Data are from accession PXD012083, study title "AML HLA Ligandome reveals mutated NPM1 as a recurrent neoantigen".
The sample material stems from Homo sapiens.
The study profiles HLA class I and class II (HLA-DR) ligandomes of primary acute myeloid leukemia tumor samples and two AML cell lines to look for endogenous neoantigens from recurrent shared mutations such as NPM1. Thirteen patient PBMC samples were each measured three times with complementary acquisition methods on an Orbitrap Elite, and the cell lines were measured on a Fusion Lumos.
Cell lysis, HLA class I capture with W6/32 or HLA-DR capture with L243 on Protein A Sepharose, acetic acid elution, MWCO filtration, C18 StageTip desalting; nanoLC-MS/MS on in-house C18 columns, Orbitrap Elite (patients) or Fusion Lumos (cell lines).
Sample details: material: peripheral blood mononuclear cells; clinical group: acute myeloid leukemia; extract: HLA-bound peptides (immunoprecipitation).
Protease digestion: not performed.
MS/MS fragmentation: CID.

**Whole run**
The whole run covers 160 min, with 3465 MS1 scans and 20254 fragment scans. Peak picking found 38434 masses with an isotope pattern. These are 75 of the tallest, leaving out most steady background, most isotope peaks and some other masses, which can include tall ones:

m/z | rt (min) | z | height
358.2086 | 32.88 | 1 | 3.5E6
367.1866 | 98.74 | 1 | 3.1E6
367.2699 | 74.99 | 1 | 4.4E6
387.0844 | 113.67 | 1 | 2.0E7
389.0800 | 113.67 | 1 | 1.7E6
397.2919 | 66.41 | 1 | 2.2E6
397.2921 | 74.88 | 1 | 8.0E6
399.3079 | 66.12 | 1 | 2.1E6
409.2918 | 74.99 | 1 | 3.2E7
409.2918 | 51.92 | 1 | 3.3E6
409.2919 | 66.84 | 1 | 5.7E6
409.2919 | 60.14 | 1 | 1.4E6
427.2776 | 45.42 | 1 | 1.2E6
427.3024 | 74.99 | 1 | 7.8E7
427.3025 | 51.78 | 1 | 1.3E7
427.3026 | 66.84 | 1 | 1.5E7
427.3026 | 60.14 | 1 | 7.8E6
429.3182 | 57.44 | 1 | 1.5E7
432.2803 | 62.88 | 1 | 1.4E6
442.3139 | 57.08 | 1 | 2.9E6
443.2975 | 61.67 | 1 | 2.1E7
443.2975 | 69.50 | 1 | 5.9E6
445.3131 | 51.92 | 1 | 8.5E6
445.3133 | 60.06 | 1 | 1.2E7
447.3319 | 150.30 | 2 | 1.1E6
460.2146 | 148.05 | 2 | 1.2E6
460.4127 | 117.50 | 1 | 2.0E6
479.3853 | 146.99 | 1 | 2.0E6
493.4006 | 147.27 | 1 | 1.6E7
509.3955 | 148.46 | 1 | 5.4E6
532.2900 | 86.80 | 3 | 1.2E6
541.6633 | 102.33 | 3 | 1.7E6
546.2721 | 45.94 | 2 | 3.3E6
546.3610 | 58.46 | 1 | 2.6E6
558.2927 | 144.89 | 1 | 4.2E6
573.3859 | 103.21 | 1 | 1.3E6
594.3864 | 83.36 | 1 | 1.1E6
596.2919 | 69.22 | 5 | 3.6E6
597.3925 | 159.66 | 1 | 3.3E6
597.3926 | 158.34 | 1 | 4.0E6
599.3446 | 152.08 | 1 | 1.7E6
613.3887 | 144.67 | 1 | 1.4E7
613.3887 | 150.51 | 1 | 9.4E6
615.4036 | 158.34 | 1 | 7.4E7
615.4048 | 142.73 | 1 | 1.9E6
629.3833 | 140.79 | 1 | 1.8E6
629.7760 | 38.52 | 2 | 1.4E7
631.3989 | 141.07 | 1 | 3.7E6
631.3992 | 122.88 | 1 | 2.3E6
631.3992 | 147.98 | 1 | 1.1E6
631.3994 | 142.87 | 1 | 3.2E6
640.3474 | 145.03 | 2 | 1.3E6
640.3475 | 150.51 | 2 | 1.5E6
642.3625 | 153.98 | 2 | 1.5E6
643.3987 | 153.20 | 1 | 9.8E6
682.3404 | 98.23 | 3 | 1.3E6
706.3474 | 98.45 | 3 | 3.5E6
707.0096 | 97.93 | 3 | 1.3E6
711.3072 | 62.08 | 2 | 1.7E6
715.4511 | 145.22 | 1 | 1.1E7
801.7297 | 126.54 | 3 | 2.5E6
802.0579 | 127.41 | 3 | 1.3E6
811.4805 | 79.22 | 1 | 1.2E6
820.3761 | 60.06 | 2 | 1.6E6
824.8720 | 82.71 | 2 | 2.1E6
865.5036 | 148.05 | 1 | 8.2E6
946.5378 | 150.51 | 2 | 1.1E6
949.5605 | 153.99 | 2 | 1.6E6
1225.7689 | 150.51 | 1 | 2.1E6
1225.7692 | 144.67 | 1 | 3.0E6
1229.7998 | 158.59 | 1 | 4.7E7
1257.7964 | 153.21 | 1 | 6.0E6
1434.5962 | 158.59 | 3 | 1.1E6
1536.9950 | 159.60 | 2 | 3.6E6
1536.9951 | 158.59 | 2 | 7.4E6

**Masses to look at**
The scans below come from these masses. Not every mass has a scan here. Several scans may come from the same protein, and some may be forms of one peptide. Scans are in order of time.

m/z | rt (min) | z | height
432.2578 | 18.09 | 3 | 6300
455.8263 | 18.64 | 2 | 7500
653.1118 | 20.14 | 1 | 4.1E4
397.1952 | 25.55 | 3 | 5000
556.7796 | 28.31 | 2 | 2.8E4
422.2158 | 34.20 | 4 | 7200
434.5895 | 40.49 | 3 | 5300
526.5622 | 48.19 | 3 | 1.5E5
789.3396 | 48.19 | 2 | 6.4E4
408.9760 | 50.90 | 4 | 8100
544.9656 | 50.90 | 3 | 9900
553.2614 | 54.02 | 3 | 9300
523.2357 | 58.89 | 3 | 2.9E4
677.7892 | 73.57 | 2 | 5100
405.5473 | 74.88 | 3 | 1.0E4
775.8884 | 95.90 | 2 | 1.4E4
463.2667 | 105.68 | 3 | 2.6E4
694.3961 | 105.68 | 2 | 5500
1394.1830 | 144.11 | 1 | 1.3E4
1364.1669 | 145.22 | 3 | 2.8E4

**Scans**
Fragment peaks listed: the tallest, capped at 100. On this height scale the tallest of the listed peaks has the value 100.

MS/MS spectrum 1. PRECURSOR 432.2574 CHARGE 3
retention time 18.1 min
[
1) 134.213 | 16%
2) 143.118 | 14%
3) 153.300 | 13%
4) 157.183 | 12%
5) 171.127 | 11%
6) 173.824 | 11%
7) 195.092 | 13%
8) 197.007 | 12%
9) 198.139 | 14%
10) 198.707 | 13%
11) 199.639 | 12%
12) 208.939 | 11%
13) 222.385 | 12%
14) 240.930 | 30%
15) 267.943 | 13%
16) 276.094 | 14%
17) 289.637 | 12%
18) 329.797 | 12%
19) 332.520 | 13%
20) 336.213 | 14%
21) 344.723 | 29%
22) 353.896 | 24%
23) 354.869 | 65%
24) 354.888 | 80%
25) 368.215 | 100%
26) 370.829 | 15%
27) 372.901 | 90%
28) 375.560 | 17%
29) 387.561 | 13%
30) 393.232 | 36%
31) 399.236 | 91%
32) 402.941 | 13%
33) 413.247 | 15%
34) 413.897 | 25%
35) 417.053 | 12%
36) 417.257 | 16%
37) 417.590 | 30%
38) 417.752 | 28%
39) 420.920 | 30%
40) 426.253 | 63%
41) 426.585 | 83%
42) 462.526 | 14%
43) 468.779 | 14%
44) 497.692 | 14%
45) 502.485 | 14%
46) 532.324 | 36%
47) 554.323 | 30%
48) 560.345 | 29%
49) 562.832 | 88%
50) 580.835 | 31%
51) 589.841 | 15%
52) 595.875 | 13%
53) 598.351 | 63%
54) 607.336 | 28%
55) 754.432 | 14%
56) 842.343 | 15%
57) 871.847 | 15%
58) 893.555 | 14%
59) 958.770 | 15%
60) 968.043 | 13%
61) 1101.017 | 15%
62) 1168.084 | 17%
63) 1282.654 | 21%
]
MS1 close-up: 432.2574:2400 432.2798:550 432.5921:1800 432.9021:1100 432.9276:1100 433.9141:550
Matched peaks: {"143.118": "a_2+", "336.213": "y_6-NH3++", "344.723": "y_6++", "368.215": "b_7++", "375.560": "y_10+++", "413.247": "b_4+", "417.752": "b_8++", "426.253": "parent-H2O+++", "426.585": "parent-NH3+++", "532.324": "b_10++", "554.323": "y_10-NH3++", "560.345": "y_5+", "562.832": "y_10++", "580.835": "b_11-NH3++", "607.336": "b_6+"}
Rank 1: GLNKGHKVTKNV
Chance of being right: 0.98
Protein: Large ribosomal subunit protein eL36 (RPL36, Q9Y3U8)

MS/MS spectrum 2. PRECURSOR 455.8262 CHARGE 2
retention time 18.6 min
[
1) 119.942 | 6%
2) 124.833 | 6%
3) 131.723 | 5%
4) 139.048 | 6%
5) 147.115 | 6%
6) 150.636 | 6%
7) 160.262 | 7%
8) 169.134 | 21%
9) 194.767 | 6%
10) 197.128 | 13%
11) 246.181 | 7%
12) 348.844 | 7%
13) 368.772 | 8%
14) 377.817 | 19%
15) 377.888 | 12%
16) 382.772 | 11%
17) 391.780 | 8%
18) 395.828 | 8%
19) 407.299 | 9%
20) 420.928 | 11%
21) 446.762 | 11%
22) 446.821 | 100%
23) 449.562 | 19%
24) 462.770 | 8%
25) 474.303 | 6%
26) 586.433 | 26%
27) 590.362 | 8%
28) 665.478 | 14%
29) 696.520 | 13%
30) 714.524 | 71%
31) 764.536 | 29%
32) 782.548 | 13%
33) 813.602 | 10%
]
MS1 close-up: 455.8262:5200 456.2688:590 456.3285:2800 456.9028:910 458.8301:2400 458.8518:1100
Matched peaks: {"147.115": "y_1+", "169.134": "a_2+", "197.128": "b_2+", "246.181": "y_2+", "382.772": "b_7++", "407.299": "y_7++", "446.821": "parent-H2O++", "586.433": "y_5+", "665.478": "b_6+", "714.524": "y_6+", "764.536": "b_7+", "813.602": "y_7+"}
Rank 1: PVKKLVVK
Chance of being right: 0.95
Protein: Large ribosomal subunit protein eL22 (RPL22, P35268)

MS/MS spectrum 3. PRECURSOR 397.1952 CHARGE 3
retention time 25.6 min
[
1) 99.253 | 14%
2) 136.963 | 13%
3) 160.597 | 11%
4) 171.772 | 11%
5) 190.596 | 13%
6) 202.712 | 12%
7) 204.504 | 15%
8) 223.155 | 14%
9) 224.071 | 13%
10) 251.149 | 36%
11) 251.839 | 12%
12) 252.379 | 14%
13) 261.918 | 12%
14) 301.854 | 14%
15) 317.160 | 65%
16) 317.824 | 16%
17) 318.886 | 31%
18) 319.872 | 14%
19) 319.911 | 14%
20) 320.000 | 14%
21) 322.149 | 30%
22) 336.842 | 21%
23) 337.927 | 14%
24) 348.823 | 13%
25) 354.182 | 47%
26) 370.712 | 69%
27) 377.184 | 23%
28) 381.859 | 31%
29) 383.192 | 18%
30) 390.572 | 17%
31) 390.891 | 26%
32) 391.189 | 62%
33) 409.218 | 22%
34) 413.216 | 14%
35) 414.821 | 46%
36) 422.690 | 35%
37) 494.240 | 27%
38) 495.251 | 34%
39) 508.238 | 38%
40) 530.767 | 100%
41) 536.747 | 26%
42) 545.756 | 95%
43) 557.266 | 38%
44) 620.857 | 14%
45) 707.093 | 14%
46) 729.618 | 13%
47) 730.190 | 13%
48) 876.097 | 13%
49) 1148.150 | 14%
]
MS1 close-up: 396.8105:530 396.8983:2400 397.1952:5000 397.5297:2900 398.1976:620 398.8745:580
Matched peaks: {"317.160": "y_6++", "322.149": "internal-SHP", "354.182": "y_10+++", "409.218": "y_4+", "495.251": "y_9++", "508.238": "b_9++", "530.767": "y_10++", "536.747": "b_10++", "557.266": "b_5+"}
Rank 1: [Acetyl]-SAARESHPHGV
Chance of being right: 0.99
Protein: Small acidic protein (SMAP, O00193)

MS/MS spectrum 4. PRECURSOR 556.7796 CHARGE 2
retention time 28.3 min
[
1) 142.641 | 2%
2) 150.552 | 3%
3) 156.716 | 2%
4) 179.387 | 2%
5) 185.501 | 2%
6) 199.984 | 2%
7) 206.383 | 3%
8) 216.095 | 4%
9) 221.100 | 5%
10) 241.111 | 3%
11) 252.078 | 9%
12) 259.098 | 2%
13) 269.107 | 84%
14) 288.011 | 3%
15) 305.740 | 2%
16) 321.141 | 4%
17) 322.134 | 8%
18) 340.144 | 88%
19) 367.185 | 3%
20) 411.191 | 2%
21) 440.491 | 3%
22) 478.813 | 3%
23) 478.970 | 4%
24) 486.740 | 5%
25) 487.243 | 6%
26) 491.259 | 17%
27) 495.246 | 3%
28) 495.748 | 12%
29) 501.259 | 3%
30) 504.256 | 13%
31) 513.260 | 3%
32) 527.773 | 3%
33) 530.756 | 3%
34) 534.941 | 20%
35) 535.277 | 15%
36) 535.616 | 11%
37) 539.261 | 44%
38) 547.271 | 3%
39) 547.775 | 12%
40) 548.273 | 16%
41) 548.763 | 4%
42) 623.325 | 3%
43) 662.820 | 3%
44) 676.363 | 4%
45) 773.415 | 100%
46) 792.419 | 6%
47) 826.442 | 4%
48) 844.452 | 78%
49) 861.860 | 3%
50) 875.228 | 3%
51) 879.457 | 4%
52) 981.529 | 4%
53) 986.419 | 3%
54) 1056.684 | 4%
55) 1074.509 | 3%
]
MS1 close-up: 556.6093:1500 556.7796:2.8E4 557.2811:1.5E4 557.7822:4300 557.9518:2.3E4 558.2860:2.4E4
Matched peaks: {"216.095": "y_2-H2O+", "241.111": "a_2+", "269.107": "b_2+", "321.141": "y_3+", "322.134": "b_3-H2O+", "340.144": "b_3+", "491.259": "y_10++", "495.748": "b_10-NH3++", "504.256": "b_10++", "547.775": "parent-H2O++", "548.273": "parent-H2O++ iso1", "676.363": "y_7+", "773.415": "y_8+", "792.419": "b_8+", "826.442": "y_9-H2O+", "844.452": "y_9+", "879.457": "b_9+"}
Rank 1: MHAPGKGLSQS
Chance of being right: 0.99
Protein: Small ribosomal subunit protein uS15 (RPS13, P62277)

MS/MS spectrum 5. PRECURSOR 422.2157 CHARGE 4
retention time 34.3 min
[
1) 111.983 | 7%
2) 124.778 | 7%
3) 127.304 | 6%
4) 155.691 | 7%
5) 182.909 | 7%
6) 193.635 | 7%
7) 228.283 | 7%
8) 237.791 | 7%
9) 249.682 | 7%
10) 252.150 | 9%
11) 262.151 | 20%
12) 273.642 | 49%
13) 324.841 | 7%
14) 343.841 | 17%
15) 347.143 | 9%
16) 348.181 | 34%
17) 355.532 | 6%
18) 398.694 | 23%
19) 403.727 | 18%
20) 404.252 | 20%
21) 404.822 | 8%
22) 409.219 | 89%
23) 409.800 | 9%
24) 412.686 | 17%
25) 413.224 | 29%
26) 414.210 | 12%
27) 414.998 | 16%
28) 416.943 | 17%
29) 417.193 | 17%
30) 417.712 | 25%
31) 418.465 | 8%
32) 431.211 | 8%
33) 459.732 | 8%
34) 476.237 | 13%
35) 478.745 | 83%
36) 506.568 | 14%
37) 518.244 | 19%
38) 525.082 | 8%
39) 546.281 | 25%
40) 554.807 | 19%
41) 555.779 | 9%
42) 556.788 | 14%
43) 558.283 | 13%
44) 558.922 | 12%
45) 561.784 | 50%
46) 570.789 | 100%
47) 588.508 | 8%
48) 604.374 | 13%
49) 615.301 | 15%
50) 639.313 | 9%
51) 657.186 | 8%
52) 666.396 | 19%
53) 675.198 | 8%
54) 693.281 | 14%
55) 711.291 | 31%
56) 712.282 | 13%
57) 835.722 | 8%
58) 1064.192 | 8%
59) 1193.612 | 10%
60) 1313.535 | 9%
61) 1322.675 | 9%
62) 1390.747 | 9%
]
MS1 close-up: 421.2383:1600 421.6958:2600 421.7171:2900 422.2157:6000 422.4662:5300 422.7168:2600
Matched peaks: {"262.151": "y_2+", "273.642": "y_4++", "409.219": "y_3+", "413.224": "b_8++", "417.712": "parent-H2O++++", "431.211": "y_7++", "478.745": "b_9++", "546.281": "y_4+", "561.784": "b_11-H2O++", "570.789": "b_11++", "615.301": "y_5-H2O+", "639.313": "b_12++"}
Rank 1: GGRQRNGVMPSHFSR
Chance of being right: 0.90
Protein: Small ribosomal subunit protein eS19 (RPS19, P39019)

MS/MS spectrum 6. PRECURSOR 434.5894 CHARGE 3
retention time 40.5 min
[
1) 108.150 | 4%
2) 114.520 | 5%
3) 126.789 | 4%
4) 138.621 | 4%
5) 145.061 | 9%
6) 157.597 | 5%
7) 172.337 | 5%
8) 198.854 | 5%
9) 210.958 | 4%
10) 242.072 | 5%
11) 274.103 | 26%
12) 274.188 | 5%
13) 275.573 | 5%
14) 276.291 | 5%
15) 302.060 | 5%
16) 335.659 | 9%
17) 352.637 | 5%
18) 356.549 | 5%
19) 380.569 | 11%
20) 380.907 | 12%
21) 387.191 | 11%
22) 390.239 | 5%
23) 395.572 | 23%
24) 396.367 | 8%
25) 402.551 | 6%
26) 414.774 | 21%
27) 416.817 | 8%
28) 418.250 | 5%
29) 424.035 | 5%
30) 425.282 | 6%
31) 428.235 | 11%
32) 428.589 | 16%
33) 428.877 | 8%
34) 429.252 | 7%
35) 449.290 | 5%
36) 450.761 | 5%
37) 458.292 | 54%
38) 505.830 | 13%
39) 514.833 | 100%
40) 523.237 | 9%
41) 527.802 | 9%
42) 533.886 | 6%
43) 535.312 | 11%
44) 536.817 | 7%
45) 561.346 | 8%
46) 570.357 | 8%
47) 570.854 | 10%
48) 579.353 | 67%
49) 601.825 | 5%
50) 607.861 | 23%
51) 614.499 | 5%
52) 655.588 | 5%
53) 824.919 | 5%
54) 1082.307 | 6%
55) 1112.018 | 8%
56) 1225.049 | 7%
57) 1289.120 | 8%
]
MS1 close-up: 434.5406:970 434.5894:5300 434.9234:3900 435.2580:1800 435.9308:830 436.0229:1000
Matched peaks: {"145.061": "b_2+", "274.103": "b_3+", "387.191": "b_4+", "414.774": "y_8++", "428.589": "parent-H2O+++", "449.290": "y_9-H2O++", "458.292": "y_9++", "505.830": "y_10-H2O++", "514.833": "y_10++", "570.357": "y_11-H2O++", "570.854": "y_11-H2O++ iso1", "579.353": "y_11++", "607.861": "y_12++"}
Rank 1: SGELSGIRAGVKK
Chance of being right: 0.90
Protein: Something about silencing protein 10 (UTP3, Q9NQZ2)

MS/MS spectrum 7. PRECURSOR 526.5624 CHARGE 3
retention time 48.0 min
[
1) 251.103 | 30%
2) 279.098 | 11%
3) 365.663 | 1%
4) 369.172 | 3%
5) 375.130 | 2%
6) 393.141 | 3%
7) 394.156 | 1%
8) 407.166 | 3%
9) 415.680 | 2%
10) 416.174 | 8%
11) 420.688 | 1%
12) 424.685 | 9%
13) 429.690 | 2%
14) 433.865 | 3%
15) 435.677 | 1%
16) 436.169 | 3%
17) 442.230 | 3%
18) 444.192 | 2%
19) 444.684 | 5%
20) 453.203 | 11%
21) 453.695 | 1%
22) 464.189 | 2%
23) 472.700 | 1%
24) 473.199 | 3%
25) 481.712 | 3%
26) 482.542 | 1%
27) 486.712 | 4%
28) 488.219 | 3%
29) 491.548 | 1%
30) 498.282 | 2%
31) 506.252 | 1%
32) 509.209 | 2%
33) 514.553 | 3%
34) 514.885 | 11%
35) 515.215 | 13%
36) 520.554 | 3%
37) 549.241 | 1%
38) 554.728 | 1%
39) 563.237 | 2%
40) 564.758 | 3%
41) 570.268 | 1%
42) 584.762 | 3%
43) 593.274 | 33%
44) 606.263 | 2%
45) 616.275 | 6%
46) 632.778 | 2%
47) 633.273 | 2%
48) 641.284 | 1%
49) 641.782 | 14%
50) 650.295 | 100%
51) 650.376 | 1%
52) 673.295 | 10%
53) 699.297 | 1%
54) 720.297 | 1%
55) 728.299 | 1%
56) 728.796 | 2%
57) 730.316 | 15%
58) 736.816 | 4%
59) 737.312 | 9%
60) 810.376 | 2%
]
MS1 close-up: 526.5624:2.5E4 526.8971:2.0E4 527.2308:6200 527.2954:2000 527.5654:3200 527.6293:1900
Matched peaks: {"251.103": "a_2+", "279.098": "b_2+", "365.663": "y_6++", "375.130": "b_3-H2O+", "393.141": "b_3+", "415.680": "b_7-H2O++", "416.174": "b_7-NH3++", "420.688": "y_7-H2O++", "424.685": "b_7++", "429.690": "y_7++", "433.865": "y_11+++", "444.192": "b_8-H2O++", "444.684": "b_8-NH3++", "453.203": "y_3+", "472.700": "b_9-H2O++", "473.199": "b_9-NH3++", "481.712": "b_9++", "486.712": "y_8++", "488.219": "y_12+++", "520.554": "parent-H2O+++", "554.728": "b_10-NH3++", "563.237": "b_10++", "564.758": "y_9++", "584.762": "y_10-NH3++", "593.274": "y_10++", "606.263": "b_5+", "616.275": "y_4+", "641.284": "y_11-H2O++", "641.782": "y_11-NH3++", "650.295": "y_11++", "673.295": "y_5+", "720.297": "b_6+", "730.316": "y_6+"}
Rank 1: DYNGRNQGGYDRY
Chance of being right: 0.99
Protein: RNA-binding protein 3 (RBM3, P98179)

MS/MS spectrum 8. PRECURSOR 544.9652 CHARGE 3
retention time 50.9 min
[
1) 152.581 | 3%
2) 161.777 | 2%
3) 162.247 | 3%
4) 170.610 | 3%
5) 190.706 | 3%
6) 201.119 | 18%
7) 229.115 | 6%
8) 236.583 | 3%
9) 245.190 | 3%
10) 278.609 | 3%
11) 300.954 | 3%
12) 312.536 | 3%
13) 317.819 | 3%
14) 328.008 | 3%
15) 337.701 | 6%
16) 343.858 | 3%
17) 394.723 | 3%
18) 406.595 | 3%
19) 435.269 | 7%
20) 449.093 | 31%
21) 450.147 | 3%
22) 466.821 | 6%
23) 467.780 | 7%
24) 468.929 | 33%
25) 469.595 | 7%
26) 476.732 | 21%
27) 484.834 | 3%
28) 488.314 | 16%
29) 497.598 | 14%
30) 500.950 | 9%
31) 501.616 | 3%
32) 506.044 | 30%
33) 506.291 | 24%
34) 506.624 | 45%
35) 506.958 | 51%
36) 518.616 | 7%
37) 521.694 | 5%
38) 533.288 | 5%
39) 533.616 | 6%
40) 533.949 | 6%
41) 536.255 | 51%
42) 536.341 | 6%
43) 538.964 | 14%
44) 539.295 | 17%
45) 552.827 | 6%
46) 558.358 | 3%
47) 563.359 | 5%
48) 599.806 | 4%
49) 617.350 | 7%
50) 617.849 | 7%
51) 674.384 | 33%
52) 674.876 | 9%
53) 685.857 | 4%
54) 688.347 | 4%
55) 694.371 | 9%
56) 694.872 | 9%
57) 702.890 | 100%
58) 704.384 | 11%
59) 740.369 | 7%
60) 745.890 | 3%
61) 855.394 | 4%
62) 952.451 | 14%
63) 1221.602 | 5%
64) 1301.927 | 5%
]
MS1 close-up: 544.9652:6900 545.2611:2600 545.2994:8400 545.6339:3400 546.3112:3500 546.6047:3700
Matched peaks: {"201.119": "a_2+", "229.115": "b_2+", "337.701": "y_5-NH3++", "435.269": "y_3+", "488.314": "y_7++", "538.964": "parent-H2O+++", "539.295": "parent-NH3+++", "552.827": "y_8++", "563.359": "y_4+", "599.806": "b_10++", "617.350": "y_9++", "617.849": "y_9++ iso1", "674.384": "y_10++", "694.371": "y_11-NH3++", "694.872": "y_11-NH3++ iso1", "702.890": "y_11++"}
Rank 1: DLGNEERKQKFLR
Chance of being right: 0.99
Protein: Small acidic protein (SMAP, O00193)

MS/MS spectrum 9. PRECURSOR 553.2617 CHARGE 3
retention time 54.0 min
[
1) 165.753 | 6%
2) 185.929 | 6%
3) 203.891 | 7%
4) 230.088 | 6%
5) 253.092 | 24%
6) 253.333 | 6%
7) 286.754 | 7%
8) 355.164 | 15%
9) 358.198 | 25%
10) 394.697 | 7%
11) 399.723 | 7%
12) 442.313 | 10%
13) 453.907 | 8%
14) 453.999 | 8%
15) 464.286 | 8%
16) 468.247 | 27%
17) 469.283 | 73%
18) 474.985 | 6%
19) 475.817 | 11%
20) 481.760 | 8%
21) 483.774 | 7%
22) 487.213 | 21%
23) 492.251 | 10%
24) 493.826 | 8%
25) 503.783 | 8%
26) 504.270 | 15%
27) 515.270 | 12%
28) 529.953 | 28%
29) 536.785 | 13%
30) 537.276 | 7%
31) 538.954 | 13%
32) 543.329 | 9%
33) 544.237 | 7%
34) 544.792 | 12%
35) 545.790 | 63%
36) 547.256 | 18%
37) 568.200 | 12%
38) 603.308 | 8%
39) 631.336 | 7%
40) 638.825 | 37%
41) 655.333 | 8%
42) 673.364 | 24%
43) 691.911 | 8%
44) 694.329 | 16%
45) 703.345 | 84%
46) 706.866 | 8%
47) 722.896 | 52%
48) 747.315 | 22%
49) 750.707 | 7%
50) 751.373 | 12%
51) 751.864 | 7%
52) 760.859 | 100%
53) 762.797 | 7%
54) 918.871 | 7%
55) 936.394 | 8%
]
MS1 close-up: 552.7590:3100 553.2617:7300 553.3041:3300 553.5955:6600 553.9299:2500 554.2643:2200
Matched peaks: {"253.092": "b_2+", "481.760": "y_8++", "536.785": "y_9-H2O++", "537.276": "y_9-NH3++", "545.790": "y_9++", "547.256": "parent-H2O+++", "568.200": "b_5+", "603.308": "y_10++", "638.825": "y_11++", "673.364": "y_5-H2O+", "694.329": "y_12-H2O++", "703.345": "y_12++", "751.864": "y_13-H2O++", "760.859": "y_13++"}
Rank 1: HDEADQSALQRMTR
Chance of being right: 0.90
Protein: General transcription factor 3C polypeptide 1 (GTF3C1, Q12789)

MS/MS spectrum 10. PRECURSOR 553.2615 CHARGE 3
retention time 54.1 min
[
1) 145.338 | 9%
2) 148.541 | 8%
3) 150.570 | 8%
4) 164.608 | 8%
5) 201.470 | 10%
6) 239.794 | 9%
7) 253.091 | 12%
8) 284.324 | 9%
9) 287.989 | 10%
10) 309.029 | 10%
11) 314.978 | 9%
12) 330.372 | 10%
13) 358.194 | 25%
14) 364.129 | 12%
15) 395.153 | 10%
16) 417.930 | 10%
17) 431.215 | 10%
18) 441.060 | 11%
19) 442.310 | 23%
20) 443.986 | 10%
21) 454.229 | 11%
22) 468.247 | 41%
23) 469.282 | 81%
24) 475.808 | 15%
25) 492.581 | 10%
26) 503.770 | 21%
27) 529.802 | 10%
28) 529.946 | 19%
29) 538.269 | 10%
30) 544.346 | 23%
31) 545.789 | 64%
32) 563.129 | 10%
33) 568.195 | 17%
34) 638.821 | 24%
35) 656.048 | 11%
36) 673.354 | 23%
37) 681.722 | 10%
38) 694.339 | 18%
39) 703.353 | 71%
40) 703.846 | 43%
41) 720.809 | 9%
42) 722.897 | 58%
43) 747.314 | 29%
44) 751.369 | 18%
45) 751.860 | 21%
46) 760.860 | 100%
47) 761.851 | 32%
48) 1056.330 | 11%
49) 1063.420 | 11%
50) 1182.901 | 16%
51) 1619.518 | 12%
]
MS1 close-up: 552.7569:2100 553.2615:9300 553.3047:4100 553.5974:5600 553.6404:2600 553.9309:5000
Same precursor as scan 9 and at about the same time. Recurring here: that scan's b_2+, b_5+, y_9++, y_11++ and y_13++.
Matched peaks: {"253.091": "b_2+", "469.282": "internal-ALQR", "545.789": "y_9++", "568.195": "b_5+", "638.821": "y_11++", "673.354": "y_5-H2O+", "694.339": "y_12-H2O++", "760.860": "y_13++"}
Rank 1: HDEADQSALQRMTR
Chance of being right: 0.90
Protein: General transcription factor 3C polypeptide 1 (GTF3C1, Q12789)

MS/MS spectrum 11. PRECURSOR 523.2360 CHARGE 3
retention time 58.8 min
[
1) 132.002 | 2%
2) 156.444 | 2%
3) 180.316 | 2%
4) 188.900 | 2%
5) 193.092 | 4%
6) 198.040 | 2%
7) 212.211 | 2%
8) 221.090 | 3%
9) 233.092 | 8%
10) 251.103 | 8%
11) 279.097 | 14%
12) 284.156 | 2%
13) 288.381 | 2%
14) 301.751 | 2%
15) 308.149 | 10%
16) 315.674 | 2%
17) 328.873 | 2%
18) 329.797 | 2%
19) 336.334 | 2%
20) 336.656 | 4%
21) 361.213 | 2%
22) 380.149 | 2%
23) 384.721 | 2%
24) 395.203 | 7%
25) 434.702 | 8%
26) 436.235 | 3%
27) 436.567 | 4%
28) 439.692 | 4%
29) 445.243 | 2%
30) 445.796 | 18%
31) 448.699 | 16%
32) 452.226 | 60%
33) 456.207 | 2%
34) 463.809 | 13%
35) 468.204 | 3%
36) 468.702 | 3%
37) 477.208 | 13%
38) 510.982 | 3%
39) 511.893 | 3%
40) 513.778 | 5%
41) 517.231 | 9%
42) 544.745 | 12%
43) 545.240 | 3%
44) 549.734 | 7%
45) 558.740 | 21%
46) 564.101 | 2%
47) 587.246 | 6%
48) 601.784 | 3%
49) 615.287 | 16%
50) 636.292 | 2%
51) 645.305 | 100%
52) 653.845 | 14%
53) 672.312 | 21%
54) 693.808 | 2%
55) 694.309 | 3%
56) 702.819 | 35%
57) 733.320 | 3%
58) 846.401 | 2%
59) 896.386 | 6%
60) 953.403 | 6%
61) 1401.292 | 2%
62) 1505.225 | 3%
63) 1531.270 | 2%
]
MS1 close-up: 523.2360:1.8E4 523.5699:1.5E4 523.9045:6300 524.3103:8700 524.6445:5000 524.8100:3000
Matched peaks: {"221.090": "internal-GY", "251.103": "a_2+", "279.097": "b_2+", "308.149": "y_5++", "336.656": "y_6++", "395.203": "y_3+", "439.692": "b_8-H2O++", "448.699": "b_8++", "452.226": "y_4+", "468.204": "b_9-H2O++", "468.702": "b_9-NH3++", "477.208": "b_9++", "517.231": "parent-H2O+++", "549.734": "b_10-H2O++", "558.740": "b_10++", "587.246": "b_11++", "601.784": "y_11++", "615.287": "y_5+", "636.292": "y_12-H2O++", "645.305": "y_12++", "672.312": "y_6+", "693.808": "y_13-H2O++", "694.309": "y_13-NH3++", "702.819": "y_13++", "733.320": "b_7+", "896.386": "b_8+", "953.403": "b_9+"}
Rank 1: YDSRPGGYGYGYGR
Chance of being right: 0.99
Protein: RNA-binding protein 3 (RBM3, P98179)

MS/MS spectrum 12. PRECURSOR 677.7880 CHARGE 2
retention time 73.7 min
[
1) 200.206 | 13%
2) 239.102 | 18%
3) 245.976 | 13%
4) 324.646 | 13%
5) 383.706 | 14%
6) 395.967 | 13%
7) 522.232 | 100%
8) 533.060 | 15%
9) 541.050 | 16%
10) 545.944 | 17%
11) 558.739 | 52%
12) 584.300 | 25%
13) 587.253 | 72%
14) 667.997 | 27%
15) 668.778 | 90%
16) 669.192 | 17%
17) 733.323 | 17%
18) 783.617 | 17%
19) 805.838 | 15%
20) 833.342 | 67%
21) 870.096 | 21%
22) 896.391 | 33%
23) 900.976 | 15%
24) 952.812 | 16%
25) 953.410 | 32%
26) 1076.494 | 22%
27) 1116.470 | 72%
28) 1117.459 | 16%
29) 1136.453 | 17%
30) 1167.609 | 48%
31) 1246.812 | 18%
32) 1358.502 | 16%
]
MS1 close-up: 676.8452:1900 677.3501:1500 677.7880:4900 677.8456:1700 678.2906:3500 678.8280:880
Relative to scan 11, this peptide measures about 213.12 Da lighter. Recurring here: that scan's b_7+, b_8+, b_9+, b_10++ and b_11++. Moved by the same mass: that scan's y_4+ to 239.102 (y_2+ here).
Matched peaks: {"239.102": "y_2+", "522.232": "b_4+", "558.739": "b_10++", "587.253": "b_11++", "668.778": "parent-H2O++", "733.323": "b_7+", "833.342": "y_8+", "896.391": "b_8+", "953.410": "b_9+", "1076.494": "y_10+", "1116.470": "b_10+"}
Rank 1: YDSRPGGYGYGY
Chance of being right: 0.99
Protein: RNA-binding protein 3 (RBM3, P98179)

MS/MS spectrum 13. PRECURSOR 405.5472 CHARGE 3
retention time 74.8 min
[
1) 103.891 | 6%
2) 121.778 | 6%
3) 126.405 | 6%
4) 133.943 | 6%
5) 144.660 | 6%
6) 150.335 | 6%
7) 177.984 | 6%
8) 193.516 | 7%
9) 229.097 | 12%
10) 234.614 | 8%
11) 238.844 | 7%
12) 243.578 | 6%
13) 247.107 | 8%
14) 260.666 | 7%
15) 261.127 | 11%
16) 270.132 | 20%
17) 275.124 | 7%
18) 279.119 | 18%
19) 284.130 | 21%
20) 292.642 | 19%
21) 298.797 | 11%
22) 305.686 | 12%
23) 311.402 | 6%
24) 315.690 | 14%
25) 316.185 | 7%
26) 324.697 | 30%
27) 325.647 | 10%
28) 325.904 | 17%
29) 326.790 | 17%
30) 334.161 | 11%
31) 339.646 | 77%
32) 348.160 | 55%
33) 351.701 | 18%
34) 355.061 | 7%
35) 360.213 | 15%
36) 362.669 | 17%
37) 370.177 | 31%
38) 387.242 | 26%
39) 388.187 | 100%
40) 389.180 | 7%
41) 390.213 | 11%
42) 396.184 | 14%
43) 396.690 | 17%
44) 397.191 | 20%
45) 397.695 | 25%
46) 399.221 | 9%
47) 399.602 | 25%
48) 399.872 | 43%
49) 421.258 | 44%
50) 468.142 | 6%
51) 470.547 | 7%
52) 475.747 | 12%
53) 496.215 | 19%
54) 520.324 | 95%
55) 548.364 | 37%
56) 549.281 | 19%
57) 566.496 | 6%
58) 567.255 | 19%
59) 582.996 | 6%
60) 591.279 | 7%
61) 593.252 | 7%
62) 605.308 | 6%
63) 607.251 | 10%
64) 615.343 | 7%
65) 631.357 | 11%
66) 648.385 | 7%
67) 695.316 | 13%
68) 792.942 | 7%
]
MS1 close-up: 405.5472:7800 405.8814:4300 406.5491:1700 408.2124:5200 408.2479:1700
Matched peaks: {"260.666": "y_4++", "275.124": "b_6-H2O++", "284.130": "b_6++", "316.185": "y_5-NH3++", "324.697": "y_5++", "339.646": "b_7-NH3++", "348.160": "b_7++", "351.701": "y_6-NH3++", "360.213": "y_6++", "389.180": "b_8-NH3++", "397.695": "b_8++", "399.872": "parent-NH3+++", "421.258": "y_3+", "475.747": "b_9++", "496.215": "b_5+", "520.324": "y_4+", "549.281": "b_10++", "567.255": "b_6+", "631.357": "y_5-NH3+", "648.385": "y_5+", "695.316": "b_7+"}
Rank 1: DSHGVAQVRFV
Chance of being right: 0.99
Protein: Small ribosomal subunit protein uS15 (RPS13, P62277)

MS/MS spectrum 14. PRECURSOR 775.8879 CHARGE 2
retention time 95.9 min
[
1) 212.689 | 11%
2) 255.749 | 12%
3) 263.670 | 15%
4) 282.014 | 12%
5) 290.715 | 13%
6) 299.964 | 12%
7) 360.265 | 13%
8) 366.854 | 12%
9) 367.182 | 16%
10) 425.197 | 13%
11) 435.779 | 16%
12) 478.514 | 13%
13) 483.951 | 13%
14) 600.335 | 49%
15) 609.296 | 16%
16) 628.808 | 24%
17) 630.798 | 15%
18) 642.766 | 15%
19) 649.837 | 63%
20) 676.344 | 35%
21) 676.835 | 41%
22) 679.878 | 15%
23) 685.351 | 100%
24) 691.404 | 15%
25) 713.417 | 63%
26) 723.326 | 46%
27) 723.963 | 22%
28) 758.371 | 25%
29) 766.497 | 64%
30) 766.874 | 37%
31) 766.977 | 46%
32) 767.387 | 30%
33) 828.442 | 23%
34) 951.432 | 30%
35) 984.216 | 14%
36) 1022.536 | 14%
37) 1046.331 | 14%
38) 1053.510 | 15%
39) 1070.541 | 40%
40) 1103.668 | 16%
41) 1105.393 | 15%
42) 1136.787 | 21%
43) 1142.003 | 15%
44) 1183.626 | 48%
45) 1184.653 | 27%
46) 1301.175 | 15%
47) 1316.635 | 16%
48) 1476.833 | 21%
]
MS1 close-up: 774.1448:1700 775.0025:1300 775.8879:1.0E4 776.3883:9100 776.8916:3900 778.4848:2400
Matched peaks: {"600.335": "b_5+", "609.296": "y_5+", "649.837": "b_11++", "676.344": "b_12-H2O++", "676.835": "b_12-NH3++", "685.351": "b_12++", "713.417": "b_6+", "723.326": "y_6+", "766.874": "parent-H2O++", "767.387": "parent-NH3++", "828.442": "b_7+", "951.432": "y_8+", "1053.510": "b_9-NH3+", "1070.541": "b_9+", "1183.626": "b_10+"}
Rank 1: LTKEQLDNQLDAY
Chance of being right: 0.99
Protein: Chromatin target of PRMT1 protein (CHTOP, Q9Y3Y2)

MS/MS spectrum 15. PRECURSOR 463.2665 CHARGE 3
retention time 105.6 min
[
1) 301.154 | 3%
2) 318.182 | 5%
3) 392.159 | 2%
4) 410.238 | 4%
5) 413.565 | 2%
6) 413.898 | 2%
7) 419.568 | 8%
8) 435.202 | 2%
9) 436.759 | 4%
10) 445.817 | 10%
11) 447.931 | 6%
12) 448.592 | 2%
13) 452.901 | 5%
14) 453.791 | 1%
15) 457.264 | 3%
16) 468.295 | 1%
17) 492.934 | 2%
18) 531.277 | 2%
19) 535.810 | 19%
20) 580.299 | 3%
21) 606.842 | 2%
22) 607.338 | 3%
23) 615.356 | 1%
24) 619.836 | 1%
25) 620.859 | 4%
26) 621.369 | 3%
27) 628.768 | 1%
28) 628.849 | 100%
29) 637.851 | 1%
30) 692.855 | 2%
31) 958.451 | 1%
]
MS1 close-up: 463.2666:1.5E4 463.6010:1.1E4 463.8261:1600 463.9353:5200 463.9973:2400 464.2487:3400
Matched peaks: {"318.182": "y_2+", "436.759": "b_7++", "457.264": "parent-H2O+++", "535.810": "b_9++", "615.356": "y_5+", "628.849": "b_10++", "637.851": "y_10++"}
Rank 1: LPYRRSVPTWL
Chance of being right: 0.99
Protein: Small ribosomal subunit protein uS15 (RPS13, P62277)

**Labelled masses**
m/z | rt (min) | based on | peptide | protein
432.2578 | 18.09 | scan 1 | GLNKGHKVTKNV | RPL36
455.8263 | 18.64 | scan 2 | PVKKLVVK | RPL22
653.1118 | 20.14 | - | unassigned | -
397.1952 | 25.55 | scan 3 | [Acetyl]-SAARESHPHGV | SMAP
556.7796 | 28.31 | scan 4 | MHAPGKGLSQS | RPS13
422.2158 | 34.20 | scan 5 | GGRQRNGVMPSHFSR | RPS19
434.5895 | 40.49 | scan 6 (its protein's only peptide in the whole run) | SGELSGIRAGVKK | UTP3 (rests on one peptide)
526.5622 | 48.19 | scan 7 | DYNGRNQGGYDRY | RBM3
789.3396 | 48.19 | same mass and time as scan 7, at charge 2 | DYNGRNQGGYDRY | RBM3
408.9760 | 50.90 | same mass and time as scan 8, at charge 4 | DLGNEERKQKFLR | SMAP
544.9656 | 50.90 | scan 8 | DLGNEERKQKFLR | SMAP
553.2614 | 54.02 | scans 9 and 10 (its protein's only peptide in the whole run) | HDEADQSALQRMTR | GTF3C1 (rests on one peptide)
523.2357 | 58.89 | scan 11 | YDSRPGGYGYGYGR | RBM3
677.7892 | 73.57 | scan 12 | YDSRPGGYGYGY | RBM3
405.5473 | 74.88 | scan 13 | DSHGVAQVRFV | RPS13
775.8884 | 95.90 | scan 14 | LTKEQLDNQLDAY | CHTOP
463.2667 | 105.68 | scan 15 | LPYRRSVPTWL | RPS13
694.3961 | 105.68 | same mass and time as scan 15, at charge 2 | LPYRRSVPTWL | RPS13
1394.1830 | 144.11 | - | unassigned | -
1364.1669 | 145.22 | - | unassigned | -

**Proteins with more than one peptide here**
- Scans 3 and 8: 2 peptides of Small acidic protein (SMAP, O00193). These scans cover residues 2-12 and 31-43 of its 183 residues.
- Scans 4, 13 and 15: 3 peptides of Small ribosomal subunit protein uS15 (RPS13, P62277). These scans cover residues 4-14, 16-26 and 56-66 of its 151 residues.
- Scans 7, 11 and 12: 3 peptides of RNA-binding protein 3 (RBM3, P98179). These scans cover residues 118-131 and 134-146 of its 157 residues.